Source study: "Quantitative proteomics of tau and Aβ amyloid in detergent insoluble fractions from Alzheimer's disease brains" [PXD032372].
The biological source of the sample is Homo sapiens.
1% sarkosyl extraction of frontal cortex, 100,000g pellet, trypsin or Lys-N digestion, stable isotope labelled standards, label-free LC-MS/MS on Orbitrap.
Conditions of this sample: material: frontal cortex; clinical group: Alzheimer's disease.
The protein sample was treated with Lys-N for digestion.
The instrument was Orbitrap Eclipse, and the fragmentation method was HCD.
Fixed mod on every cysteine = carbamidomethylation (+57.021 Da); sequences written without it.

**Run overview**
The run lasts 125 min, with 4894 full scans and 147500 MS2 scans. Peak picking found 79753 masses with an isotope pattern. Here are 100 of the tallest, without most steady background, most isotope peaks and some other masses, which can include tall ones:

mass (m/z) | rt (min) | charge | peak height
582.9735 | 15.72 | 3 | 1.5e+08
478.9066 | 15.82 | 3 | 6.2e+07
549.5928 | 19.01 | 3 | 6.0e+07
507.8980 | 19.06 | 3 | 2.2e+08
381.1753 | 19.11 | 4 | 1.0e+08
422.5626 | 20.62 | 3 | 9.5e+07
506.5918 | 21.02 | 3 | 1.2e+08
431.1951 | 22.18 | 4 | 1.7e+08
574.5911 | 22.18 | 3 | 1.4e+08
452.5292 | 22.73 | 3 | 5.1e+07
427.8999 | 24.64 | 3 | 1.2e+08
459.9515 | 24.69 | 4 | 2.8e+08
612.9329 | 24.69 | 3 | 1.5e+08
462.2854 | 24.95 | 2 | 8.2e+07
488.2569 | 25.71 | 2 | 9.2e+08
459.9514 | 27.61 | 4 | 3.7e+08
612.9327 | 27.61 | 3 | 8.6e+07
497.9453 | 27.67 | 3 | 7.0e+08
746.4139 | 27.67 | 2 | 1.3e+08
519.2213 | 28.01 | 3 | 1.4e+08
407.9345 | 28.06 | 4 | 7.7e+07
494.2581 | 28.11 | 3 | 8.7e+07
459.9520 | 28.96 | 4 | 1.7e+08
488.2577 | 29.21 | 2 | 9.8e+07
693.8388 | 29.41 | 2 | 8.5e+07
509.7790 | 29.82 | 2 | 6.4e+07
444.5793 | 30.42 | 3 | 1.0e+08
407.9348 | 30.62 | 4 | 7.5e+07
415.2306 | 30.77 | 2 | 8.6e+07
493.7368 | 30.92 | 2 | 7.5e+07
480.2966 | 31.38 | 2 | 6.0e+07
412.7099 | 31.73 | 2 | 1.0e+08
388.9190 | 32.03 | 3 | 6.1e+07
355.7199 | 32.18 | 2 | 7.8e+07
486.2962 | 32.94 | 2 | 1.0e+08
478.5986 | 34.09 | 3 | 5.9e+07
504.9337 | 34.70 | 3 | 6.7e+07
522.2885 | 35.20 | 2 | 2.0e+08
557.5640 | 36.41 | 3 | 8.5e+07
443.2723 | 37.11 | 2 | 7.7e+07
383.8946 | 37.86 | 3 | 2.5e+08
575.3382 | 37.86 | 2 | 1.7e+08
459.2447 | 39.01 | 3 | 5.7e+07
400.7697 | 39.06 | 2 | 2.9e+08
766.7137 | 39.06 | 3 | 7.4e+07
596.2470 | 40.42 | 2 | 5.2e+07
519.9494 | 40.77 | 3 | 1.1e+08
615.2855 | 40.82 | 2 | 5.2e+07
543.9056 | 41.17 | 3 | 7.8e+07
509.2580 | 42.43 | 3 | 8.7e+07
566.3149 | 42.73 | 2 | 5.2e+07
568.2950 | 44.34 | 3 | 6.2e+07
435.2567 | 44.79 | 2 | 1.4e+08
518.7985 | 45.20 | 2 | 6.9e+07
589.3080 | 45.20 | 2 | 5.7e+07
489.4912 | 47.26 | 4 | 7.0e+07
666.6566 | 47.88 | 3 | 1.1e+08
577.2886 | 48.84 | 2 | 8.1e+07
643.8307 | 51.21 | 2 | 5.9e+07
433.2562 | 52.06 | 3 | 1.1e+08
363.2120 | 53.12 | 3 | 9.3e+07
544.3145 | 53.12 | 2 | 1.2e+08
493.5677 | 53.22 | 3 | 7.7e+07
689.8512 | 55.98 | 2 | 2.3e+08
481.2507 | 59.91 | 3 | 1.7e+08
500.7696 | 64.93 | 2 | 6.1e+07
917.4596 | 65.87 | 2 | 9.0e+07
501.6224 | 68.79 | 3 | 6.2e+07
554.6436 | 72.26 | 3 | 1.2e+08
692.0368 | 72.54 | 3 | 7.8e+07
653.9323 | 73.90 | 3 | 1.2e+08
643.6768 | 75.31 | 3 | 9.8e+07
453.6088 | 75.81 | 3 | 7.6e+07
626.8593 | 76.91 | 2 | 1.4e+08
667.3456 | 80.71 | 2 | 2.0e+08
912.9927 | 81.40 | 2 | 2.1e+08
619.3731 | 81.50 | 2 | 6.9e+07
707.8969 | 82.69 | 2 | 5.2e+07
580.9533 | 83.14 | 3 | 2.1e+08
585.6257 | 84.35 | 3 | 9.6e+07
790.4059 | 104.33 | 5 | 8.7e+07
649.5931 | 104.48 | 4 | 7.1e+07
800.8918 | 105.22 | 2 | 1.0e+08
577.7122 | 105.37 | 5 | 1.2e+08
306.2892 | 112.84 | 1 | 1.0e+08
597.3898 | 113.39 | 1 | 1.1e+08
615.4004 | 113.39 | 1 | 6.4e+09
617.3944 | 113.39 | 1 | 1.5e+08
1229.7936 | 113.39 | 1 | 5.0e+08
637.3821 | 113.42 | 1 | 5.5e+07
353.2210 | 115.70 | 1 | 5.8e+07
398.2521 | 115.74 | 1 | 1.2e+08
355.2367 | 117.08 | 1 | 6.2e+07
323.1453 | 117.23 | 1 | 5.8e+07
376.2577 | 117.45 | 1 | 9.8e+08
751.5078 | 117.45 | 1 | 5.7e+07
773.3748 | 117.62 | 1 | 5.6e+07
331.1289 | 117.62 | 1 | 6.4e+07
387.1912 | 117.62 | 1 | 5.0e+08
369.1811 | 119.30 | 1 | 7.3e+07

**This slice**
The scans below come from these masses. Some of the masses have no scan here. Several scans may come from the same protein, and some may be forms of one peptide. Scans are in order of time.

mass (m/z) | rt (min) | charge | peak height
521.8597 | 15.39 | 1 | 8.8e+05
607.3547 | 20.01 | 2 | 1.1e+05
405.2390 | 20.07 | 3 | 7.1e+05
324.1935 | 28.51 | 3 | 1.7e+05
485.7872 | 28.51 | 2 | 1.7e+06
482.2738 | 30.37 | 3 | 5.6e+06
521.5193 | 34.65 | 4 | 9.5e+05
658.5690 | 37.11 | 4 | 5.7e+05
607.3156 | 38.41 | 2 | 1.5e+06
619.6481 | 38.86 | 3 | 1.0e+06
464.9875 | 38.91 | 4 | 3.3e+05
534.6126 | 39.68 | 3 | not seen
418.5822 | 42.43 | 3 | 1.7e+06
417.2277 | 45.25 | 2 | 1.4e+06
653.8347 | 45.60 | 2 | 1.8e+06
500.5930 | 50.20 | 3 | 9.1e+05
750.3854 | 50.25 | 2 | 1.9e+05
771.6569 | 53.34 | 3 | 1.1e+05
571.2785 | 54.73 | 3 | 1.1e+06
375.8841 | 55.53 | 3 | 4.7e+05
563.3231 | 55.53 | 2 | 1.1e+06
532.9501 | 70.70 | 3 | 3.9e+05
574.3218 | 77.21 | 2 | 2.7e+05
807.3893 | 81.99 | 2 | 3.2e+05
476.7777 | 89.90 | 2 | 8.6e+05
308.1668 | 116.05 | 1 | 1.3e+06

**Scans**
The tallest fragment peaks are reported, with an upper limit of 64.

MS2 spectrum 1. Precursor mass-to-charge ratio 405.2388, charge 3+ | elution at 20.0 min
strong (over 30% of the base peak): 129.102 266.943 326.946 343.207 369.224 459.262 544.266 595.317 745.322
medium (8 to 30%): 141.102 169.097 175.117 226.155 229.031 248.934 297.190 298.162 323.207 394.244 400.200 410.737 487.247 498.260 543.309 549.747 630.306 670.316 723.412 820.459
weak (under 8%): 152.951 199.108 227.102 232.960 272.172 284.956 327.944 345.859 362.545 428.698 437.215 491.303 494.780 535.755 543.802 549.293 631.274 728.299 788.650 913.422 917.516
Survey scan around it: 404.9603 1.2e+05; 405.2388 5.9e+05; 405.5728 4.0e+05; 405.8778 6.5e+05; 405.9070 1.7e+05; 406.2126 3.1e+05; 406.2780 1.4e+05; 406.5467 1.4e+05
Fragment annotation: y2 +RP 272.172, y3 +P 369.224, y4 +E 498.260, y5 +P 595.317, y5²⁺ 298.162, y6 +K 723.412, y7 +P 820.459, y7²⁺ 410.737, y8 +P 917.516, y8²⁺ 459.262, y9²⁺ +A 494.780, y10²⁺ +P 543.309, b2 +KP 226.155, b3 +A 297.190, b4 +P 394.244, int(PPK) 323.207
Match: KPAPPKPEPRP (0.99)
Source protein: High mobility group nucleosome-binding domain-containing protein 4 (HMGN4, O00479)

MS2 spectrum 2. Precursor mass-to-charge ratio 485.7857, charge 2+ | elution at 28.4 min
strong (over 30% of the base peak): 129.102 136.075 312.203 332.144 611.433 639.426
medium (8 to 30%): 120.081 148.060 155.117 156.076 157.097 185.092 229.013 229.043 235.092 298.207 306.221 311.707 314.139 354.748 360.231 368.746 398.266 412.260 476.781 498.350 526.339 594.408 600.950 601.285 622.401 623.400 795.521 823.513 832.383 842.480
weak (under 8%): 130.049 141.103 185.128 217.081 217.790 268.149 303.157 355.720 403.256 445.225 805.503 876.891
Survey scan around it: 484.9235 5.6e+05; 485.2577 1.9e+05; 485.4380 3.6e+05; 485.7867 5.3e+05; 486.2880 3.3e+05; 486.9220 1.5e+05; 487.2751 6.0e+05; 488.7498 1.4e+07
Fragment annotation: y1 +E 148.060, y2 +S 235.092, y3 +P 332.144, y4 +L 445.225, y7 +RIQ 842.480, b4 526.339, b5 +L 639.426, b6²⁺ +P 368.746, b7 +S 823.513, b7²⁺ 412.260, y1-H2O 130.049, y2-H2O 217.081, y3-H2O 314.139, b5-NH3 622.401, b5-NH3²⁺ 311.707, b6-NH3²⁺ 360.231, b7-H2O 805.503, b7-H2O²⁺ 403.256, a4 498.350, a5 611.433, a7 795.521, parent-H2O²⁺ 476.781, int(PS-CO) 157.097, int(PS) 185.092
Match: KRIQLPSE (0.99)
Source protein: Gamma-aminobutyric acid receptor-associated protein-like 2 (GABARAPL2, P60520)

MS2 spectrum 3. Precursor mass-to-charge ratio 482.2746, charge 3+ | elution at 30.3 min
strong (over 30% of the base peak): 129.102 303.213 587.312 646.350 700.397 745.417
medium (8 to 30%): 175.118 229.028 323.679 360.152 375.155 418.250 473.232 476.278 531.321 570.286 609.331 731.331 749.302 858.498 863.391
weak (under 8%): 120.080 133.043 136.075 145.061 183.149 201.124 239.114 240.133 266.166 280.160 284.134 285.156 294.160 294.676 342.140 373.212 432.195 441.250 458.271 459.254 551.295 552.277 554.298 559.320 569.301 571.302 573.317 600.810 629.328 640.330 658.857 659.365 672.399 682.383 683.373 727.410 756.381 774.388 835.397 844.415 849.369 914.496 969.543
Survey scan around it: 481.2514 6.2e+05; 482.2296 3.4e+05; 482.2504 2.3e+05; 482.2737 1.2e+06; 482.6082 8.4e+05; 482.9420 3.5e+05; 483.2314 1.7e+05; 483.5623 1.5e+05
Fragment annotation: y1 +R 175.118, y2 +K 303.213, y4 +ID 531.321, y4²⁺ 266.166, y5 +D 646.350, y5²⁺ 323.679, y6 +V 745.417, y6²⁺ 373.212, y7 +I 858.498, y11²⁺ 609.331, y12²⁺ +V 658.857, b5 459.254, b6 +Q 587.312, b6²⁺ 294.160, b7 +I 700.397, b9 +VD 914.496, y5-NH3 629.328, y6-H2O 727.410, y11-NH3²⁺ 600.810, b6-H2O 569.301, b6-NH3 570.286, b6-H2O²⁺ 285.156, b7-H2O 682.383, b7-NH3 683.373, a6 559.320, a7 672.399, int(SG) 145.061, int(SGSQ) 360.152, y12²⁺ M+1 659.365
Match: KVSGSQIVDIDKR (0.99)
Source protein: Gamma-aminobutyric acid receptor-associated protein-like 2 (GABARAPL2, P60520)

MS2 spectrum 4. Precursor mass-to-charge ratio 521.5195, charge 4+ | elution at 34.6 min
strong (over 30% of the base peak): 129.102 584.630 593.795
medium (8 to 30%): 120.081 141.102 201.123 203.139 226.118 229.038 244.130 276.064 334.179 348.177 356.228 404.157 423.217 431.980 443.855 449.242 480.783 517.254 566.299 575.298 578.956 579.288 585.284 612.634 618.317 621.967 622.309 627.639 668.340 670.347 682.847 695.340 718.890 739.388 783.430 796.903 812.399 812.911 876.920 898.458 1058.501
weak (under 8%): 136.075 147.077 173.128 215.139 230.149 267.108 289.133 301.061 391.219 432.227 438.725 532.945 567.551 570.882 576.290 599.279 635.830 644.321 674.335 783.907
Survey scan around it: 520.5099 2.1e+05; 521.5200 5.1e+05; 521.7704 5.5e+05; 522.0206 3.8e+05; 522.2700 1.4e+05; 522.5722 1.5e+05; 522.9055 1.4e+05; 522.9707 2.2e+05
Fragment annotation: y2 +LA 203.139, y6 668.340, y8²⁺ +TK 449.242, y14²⁺ 783.907, b2 +KC 289.133, b3 +D 404.157, b4 +L 517.254, b10²⁺ 593.795, b11²⁺ +T 644.321, b15³⁺ 584.630, b16³⁺ +E 627.639, y4-H2O²⁺ 226.118, b10-NH3²⁺ 585.284, int(PTRTVD) 670.347
Match: KCDLPTRTVDTKQAHELA (0.90)
Source protein: GTPase NRas (NRAS, P01111)

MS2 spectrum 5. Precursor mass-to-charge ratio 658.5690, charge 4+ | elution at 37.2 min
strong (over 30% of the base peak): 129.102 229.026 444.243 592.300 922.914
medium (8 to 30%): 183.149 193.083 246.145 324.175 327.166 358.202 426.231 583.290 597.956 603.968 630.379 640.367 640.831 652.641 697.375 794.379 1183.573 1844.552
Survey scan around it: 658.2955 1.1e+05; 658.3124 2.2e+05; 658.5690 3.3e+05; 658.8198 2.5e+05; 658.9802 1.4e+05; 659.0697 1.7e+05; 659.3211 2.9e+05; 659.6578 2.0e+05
Fragment annotation: y2 +SS 193.083, b2²⁺ +KK 129.102, b11 1183.573, b11²⁺ 592.300, b12²⁺ +P 640.831, b13²⁺ +I 697.375, b11-H2O²⁺ 583.290
Match: KKPAEQAEETAPIEATATKEEEGSS (0.60)
Source protein: Mitochondrial intermembrane space import and assembly protein 40 (CHCHD4, Q8N4Q1), if the peptide is right

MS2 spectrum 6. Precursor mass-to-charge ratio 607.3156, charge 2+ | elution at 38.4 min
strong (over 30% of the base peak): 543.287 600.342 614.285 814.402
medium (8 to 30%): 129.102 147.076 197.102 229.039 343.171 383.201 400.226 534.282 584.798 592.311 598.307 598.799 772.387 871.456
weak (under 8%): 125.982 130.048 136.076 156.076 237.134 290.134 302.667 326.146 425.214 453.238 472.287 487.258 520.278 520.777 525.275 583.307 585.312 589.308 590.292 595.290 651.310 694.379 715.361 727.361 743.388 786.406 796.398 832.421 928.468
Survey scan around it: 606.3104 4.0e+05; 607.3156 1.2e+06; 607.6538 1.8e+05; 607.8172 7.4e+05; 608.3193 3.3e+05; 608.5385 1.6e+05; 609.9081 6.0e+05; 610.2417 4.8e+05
Fragment annotation: y1 +Q 147.076, y3 +PR 400.226, y4 +S 487.258, y5 +L 600.342, y6 +D 715.361, y7 +G 772.387, y8 +V 871.456, b1 +[Acetyl]-S 130.048, b3 +GR 343.171, b6 +VGD 614.285, b7 +L 727.361, b8 +S 814.402, b10²⁺ +PR 534.282, y3-NH3 383.201, y5-NH3 583.307, b3-NH3 326.146, b4-NH3 425.214, b8-H2O 796.398, b10-H2O²⁺ 525.275, a8 786.406, parent-H2O²⁺ 598.307, parent-NH3²⁺ 598.799
Match: [Acetyl]-SGRVGDLSPRQ (0.99)
Source protein: SEC14-like protein 2 (SEC14L2, O76054)

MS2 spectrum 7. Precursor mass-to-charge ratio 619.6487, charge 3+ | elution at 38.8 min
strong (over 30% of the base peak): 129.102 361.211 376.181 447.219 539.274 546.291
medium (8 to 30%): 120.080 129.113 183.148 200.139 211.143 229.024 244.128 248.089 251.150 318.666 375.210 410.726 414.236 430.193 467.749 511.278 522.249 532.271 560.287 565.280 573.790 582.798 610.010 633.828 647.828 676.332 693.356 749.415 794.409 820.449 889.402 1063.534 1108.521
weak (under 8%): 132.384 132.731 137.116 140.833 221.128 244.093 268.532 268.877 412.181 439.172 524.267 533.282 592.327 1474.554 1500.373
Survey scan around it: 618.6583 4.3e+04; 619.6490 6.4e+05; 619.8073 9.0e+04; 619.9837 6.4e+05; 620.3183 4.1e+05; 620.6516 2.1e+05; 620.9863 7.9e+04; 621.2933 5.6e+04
Fragment annotation: y2 +DN 248.089, y3 +K 376.181, y4 +A 447.219, y5 +V 546.291, y6 +F 693.356, y7 +T 794.409, y10 +ANE 1108.521, b4 539.274, b5²⁺ +P 318.666, b6 +L 749.415, b6²⁺ 375.210, b7 +A 820.449, b7²⁺ 410.726, b8²⁺ +N 467.749, b9 +E 1063.534, b9²⁺ 532.271, b10²⁺ +T 582.798, y4-NH3 430.193, y6-NH3 676.332, b4-NH3 522.249, b10-H2O²⁺ 573.790, a4 511.278, int(PL-CO) 183.148, int(AK) 200.139, int(PL) 211.143, int(NE) 244.093, int(KD) 244.128, int(LH) 251.150, int(VAKD) 414.236, imm F 120.080
Match: KCLHPLANETFVAKDN (0.99)
Source protein: Four and a half LIM domains protein 1 (FHL1, Q13642)

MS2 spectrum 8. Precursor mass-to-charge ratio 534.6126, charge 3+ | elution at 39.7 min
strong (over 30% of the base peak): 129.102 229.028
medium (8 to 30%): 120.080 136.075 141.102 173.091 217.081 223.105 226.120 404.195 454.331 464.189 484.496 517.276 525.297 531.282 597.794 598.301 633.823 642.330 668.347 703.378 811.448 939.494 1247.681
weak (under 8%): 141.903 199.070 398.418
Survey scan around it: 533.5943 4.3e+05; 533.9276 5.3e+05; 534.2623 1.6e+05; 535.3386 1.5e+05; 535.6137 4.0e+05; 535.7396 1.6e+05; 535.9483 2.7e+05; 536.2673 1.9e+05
Fragment annotation: y3 +THF 404.195, y4 +I 517.276, y6 +SV 703.378, b6 642.330, b2-NH3 226.120, imm F 120.080
Match: KNLDGNKESVITHF (0.90)
Source protein: Tax1-binding protein 1 (TAX1BP1, Q86VP1)

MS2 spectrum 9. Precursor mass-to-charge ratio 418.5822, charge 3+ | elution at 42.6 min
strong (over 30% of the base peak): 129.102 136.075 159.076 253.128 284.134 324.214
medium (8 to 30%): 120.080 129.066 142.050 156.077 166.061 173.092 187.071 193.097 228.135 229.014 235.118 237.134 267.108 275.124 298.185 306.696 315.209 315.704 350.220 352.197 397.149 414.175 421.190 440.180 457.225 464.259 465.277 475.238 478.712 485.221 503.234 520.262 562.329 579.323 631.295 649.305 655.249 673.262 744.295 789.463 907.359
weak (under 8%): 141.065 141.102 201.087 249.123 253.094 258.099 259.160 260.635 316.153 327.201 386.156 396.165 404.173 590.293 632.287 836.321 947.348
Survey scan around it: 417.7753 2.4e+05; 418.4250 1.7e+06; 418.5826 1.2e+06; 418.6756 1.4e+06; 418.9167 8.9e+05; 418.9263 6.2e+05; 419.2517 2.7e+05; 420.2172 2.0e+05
Fragment annotation: y2 +HP 253.128, y3 +V 352.197, y4 +I 465.277, y5 +N 579.323, b2²⁺ +KK 129.102, b5 +FGT 562.329, b7 +IN 789.463, y2-H2O 235.118, imm F 120.080
Match: KKFGTINIVHP (0.99)
Source protein: Phosphoserine aminotransferase (PSAT1, Q9Y617)

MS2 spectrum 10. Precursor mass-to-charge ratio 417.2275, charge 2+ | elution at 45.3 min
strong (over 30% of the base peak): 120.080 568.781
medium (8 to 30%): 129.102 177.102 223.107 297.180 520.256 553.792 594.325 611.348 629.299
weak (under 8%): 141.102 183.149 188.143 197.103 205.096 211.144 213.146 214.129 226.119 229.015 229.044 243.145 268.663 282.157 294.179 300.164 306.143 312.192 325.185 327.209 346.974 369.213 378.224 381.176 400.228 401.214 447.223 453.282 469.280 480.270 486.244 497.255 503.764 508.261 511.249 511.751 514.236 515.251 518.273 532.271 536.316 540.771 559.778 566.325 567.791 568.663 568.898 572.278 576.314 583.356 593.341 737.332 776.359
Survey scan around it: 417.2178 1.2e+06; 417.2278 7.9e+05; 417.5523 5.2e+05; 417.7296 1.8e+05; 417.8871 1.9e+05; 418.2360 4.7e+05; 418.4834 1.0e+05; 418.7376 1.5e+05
Fragment annotation: y2 +FG 223.107, y4 +TG 381.176, b2 +KN 243.145, b4 +PI 453.282, b6 +TG 611.348, y2-H2O 205.096, b2-NH3 226.119, b5-H2O 536.316, b5-H2O²⁺ 268.663, b6-H2O 593.341, b6-NH3 594.325, a6 583.356, int(PIT-H2O) 294.179, int(TGF) 306.143, int(PIT) 312.192, int(NPI) 325.185, int(PITG) 369.213, imm F 120.080
Match: KNPITGFG (0.90)
Source protein: a variant or close relative of Four and a half LIM domains protein 1 (FHL1, Q13642)

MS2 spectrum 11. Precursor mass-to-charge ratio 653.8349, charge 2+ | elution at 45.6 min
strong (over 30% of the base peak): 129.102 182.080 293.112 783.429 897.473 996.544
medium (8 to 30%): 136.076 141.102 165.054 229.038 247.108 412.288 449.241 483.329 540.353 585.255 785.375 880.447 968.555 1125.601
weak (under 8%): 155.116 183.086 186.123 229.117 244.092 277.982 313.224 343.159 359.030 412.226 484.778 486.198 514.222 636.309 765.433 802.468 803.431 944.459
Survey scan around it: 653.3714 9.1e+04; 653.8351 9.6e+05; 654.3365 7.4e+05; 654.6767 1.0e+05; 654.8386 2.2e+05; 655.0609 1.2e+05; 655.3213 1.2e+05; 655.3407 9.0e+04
Fragment annotation: y1 +Y 182.080, b3 +KAI 313.224, b4 +V 412.288, b5 +A 483.329, b6 +G 540.353, b8 +DQ 783.429, b9 +N 897.473, b9²⁺ 449.241, b10 +V 996.544, b11 +E 1125.601, y2-H2O 293.112, b8-H2O 765.433, b9-NH3 880.447, a10 968.555, int(VE) 229.117, int(DQ) 244.092, int(NVE) 343.159, imm Y 136.076
Match: KAIVAGDQNVEY (0.99)
Source protein: Four and a half LIM domains protein 1 (FHL1, Q13642)

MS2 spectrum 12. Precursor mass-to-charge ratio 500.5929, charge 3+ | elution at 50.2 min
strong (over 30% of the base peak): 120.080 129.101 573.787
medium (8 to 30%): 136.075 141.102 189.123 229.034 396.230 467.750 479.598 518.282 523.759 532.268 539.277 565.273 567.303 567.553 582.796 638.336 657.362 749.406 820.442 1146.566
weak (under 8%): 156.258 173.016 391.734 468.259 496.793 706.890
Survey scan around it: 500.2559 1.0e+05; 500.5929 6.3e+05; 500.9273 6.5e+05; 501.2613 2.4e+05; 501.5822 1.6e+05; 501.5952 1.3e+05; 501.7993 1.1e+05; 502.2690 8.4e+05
Compared with scan 7, this peptide measures about 357.17 Da lighter. Shared peaks include scan 7's b4, b6, b7, b8²⁺, b9²⁺ and b10²⁺. Shifted by that mass: that scan's y5 to 189.123 (y2 here).
Fragment annotation: y2 +VA 189.123, b4 539.277, b6 +PL 749.406, b7 +A 820.442, b8²⁺ +N 467.750, b9²⁺ +E 532.268, b10²⁺ +T 582.796, b9-NH3²⁺ 523.759, b10-H2O 1146.566, b10-H2O²⁺ 573.787, imm F 120.080
Match: KCLHPLANETFVA (0.99)
Source protein: Four and a half LIM domains protein 1 (FHL1, Q13642)

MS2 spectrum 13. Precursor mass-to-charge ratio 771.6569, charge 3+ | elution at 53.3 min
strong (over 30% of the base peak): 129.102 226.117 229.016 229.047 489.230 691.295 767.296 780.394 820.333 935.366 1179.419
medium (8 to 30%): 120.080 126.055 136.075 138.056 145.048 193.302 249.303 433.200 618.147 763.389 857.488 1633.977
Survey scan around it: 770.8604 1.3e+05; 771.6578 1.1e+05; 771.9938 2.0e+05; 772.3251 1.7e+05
Fragment annotation: y3 +ERE 433.200, y5 +EE 691.295, y6 +E 820.333, y7 +D 935.366, y9 +DE 1179.419, y12²⁺ +PQE 767.296, b6 780.394, imm Y 136.075
Match: KYPDLYPQEDEDEEEERE (0.90)
Source protein: Mitochondrial intermembrane space import and assembly protein 40 (CHCHD4, Q8N4Q1)

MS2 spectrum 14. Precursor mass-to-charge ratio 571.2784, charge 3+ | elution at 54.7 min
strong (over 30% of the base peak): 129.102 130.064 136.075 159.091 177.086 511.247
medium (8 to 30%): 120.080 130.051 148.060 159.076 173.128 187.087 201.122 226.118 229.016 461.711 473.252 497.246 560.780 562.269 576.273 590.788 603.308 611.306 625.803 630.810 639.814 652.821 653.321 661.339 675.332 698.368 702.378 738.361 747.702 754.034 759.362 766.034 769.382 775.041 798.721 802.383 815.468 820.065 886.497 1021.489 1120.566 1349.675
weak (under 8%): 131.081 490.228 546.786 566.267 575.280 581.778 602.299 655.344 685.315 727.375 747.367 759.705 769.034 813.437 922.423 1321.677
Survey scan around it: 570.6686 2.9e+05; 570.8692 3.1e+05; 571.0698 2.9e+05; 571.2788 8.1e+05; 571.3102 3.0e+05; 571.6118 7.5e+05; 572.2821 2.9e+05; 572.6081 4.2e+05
Fragment annotation: y2 +SA 177.086, b7 759.362, b8 +Y 922.423, b8²⁺ 461.711, b9 +V 1021.489, b9²⁺ 511.247, b10 +V 1120.566, b10²⁺ 560.780, b11²⁺ +T 611.306, b12²⁺ +G 639.814, b13 +A 1349.675, b13²⁺ 675.332, y2-H2O 159.076, b3-H2O²⁺ 120.080, b11-H2O²⁺ 602.299, b12-H2O²⁺ 630.810, int(VT-CO) 173.128, int(VT) 201.122, imm Y 136.075, imm W 159.091
Match: KAGRCADYVVTGAWSA (0.99)
Source protein: Phosphoserine aminotransferase (PSAT1, Q9Y617)

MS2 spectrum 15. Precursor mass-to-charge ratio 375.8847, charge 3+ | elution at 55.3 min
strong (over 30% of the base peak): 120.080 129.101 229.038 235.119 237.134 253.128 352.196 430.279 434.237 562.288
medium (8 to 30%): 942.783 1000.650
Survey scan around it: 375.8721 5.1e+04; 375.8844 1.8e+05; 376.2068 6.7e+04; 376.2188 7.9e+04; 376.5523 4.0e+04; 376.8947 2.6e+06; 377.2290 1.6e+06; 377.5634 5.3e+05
Against scan 9, the neutral mass is about 128.09 Da lighter. The peaks in common include that scan's y2 and y3. Moved by the same mass: scan 9's b5 to 434.237 (b4 here).
Fragment annotation: y2 +HP 253.128, y3 +V 352.196, b4 434.237, y2-H2O 235.119, y5-NH3 562.288, int(VH) 237.134, imm F 120.080
Match: KFGTINIVHP (0.90)
Source protein: Phosphoserine aminotransferase (PSAT1, Q9Y617)

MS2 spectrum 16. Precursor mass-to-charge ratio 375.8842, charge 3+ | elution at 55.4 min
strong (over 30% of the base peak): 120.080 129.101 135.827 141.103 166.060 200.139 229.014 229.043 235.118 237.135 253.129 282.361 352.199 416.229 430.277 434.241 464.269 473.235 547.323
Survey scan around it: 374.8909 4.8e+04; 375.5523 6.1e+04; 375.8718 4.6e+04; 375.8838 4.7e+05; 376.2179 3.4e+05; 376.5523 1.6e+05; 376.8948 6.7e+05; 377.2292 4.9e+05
The same precursor as scan 15 and at about the same time. The peaks in common include scan 15's b4, y2 and y3.
Fragment annotation: y2 +HP 253.129, y3 +V 352.199, b4 434.241, b5 +I 547.323, y2-H2O 235.118, b4-H2O 416.229, int(VH) 237.135, imm F 120.080
Match: KFGTINIVHP (0.90)
Source protein: Phosphoserine aminotransferase (PSAT1, Q9Y617)

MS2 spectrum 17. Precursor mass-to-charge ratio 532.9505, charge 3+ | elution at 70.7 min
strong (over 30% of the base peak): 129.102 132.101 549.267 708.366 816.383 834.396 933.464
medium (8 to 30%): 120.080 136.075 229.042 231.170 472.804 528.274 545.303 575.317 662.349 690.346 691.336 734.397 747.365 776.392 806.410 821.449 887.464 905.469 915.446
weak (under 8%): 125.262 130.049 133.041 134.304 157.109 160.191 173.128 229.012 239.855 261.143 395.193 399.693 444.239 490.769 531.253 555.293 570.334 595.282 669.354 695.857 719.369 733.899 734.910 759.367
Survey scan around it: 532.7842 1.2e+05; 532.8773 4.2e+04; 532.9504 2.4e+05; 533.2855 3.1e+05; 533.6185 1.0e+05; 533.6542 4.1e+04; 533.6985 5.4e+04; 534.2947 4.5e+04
Fragment annotation: y1 +I 132.101, y4 +REQ 545.303, y5 +Y 708.366, y6 +L 821.449, b5 549.267, b6 +I 662.349, b7 +N 776.392, y4-NH3 528.274, y5-NH3 691.336, b5-H2O 531.253, b7-NH3 759.367, imm F 120.080, imm Y 136.075
Match: KSFADINLYREQI (0.99)
Source protein: GTPase NRas (NRAS, P01111)
Probably mixed in: KLGFEDGSVL (2+, m/z 532.78): y2 231.170, b5 575.317, b6 690.346, b7 747.365, b8 834.396, b9 933.464

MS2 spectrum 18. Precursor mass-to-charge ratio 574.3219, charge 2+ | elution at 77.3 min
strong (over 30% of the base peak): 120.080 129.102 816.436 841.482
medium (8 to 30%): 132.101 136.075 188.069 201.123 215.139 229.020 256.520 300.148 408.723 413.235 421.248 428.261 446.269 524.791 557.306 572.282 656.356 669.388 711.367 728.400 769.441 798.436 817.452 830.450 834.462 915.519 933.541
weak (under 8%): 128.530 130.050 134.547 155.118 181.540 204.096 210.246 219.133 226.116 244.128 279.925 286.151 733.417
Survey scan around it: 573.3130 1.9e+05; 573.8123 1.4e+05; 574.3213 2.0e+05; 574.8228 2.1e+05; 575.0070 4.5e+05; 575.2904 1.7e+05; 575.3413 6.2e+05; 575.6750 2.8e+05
Fragment annotation: y1 +L 132.101, y2 +S 219.133, b6 669.388, b7 +M[Oxidation] 816.436, b7²⁺ 408.723, y2-H2O 201.123
Match: KALELNM[Oxidation]LSL (0.90)
Source protein: Phosphoserine aminotransferase (PSAT1, Q9Y617)

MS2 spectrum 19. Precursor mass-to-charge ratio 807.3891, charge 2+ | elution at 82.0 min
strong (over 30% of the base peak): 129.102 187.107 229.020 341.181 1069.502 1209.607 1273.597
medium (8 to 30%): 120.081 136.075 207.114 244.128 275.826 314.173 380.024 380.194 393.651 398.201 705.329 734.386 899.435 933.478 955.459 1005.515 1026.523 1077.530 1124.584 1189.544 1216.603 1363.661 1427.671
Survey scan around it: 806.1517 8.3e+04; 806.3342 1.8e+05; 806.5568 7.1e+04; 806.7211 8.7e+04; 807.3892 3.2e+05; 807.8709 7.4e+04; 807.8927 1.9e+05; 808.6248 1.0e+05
Fragment annotation: y2 +PA 187.107, y3 +G 244.128, y4 +P 341.181, y5 +G 398.201, b8 955.459, b9 +N 1069.502, b11 +FG 1273.597, b13 +PG 1427.671, y11-NH3 1124.584, b13-H2O²⁺ 705.329, imm F 120.081
Match: [Acetyl]-M[Oxidation]DAPRQVVNFGPGPA (0.90)
Source protein: Phosphoserine aminotransferase (PSAT1, Q9Y617)

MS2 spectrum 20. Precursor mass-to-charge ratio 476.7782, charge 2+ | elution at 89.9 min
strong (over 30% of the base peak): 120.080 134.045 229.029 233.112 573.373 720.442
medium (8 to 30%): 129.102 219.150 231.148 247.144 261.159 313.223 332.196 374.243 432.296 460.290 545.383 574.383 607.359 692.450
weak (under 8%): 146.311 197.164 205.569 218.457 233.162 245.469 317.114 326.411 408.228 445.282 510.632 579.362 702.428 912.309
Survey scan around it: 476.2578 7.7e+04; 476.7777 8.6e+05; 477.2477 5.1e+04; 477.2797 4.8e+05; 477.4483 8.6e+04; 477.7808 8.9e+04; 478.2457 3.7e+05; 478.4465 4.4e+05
Fragment annotation: y1 +D 134.045, y2 +V 233.112, b3 +KAI 313.223, b4 +F 460.290, b5 +L 573.373, b6 +F 720.442, b6-H2O 702.428, a4 432.296, a5 545.383, a6 692.450, int(FV-CO) 219.150, int(IF-CO) 233.162, int(FV) 247.144, int(IF) 261.159, int(AIF) 332.196, int(IFL) 374.243, int(FLF) 408.228, int(AIFL) 445.282, imm F 120.080
Match: KAIFLFVD (0.99)
Source protein: Gamma-aminobutyric acid receptor-associated protein-like 2 (GABARAPL2, P60520)

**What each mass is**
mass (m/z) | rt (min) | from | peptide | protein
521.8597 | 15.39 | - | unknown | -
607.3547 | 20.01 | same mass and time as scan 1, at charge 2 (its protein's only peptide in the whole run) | KPAPPKPEPRP | HMGN4 (rests on one peptide)
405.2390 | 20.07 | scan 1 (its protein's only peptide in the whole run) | KPAPPKPEPRP | HMGN4 (rests on one peptide)
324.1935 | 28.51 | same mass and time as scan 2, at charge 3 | KRIQLPSE | GABARAPL2
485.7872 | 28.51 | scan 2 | KRIQLPSE | GABARAPL2
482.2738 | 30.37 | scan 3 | KVSGSQIVDIDKR | GABARAPL2
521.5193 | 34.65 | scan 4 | KCDLPTRTVDTKQAHELA | NRAS
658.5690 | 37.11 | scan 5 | KKPAEQAEETAPIEATATKEEEGSS (uncertain) | CHCHD4, if the peptide is right
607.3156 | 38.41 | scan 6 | [Acetyl]-SGRVGDLSPRQ | SEC14L2
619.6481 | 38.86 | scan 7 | KCLHPLANETFVAKDN | FHL1
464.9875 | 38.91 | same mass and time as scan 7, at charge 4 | KCLHPLANETFVAKDN | FHL1
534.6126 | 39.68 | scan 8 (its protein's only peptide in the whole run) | KNLDGNKESVITHF | TAX1BP1 (rests on one peptide)
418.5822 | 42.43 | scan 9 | KKFGTINIVHP | PSAT1
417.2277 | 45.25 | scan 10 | KNPITGFG | a variant or close relative of FHL1
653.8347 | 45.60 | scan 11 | KAIVAGDQNVEY | FHL1
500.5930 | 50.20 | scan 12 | KCLHPLANETFVA | FHL1
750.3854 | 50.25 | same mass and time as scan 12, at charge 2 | KCLHPLANETFVA | FHL1
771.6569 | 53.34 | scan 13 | KYPDLYPQEDEDEEEERE | CHCHD4
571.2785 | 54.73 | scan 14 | KAGRCADYVVTGAWSA | PSAT1
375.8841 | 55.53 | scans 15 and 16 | KFGTINIVHP | PSAT1
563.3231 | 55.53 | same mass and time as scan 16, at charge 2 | KFGTINIVHP | PSAT1
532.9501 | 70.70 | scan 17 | KSFADINLYREQI | NRAS
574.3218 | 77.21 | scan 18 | KALELNM[Oxidation]LSL | PSAT1
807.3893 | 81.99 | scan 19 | [Acetyl]-M[Oxidation]DAPRQVVNFGPGPA | PSAT1
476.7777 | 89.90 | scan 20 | KAIFLFVD | GABARAPL2
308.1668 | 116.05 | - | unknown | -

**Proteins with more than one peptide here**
- Scans 2, 3 and 20: 3 peptides of Gamma-aminobutyric acid receptor-associated protein-like 2 (GABARAPL2, P60520). These scans cover residues 35-47 and 66-81 of its 117 residues.
- Scans 4 and 17: 2 peptides of GTPase NRas (NRAS, P01111). These scans cover residues 88-100 and 117-134 of its 189 residues.
- Scans 7, 10, 11 and 12: 4 peptides of Four and a half LIM domains protein 1 (FHL1, Q13642) or of its close relatives.
- Scans 9, 14, 15, 16, 18 and 19: 5 peptides of Phosphoserine aminotransferase (PSAT1, Q9Y617). These scans cover residues 1-15, 94-109, 116-126 and 323-332 of its 370 residues.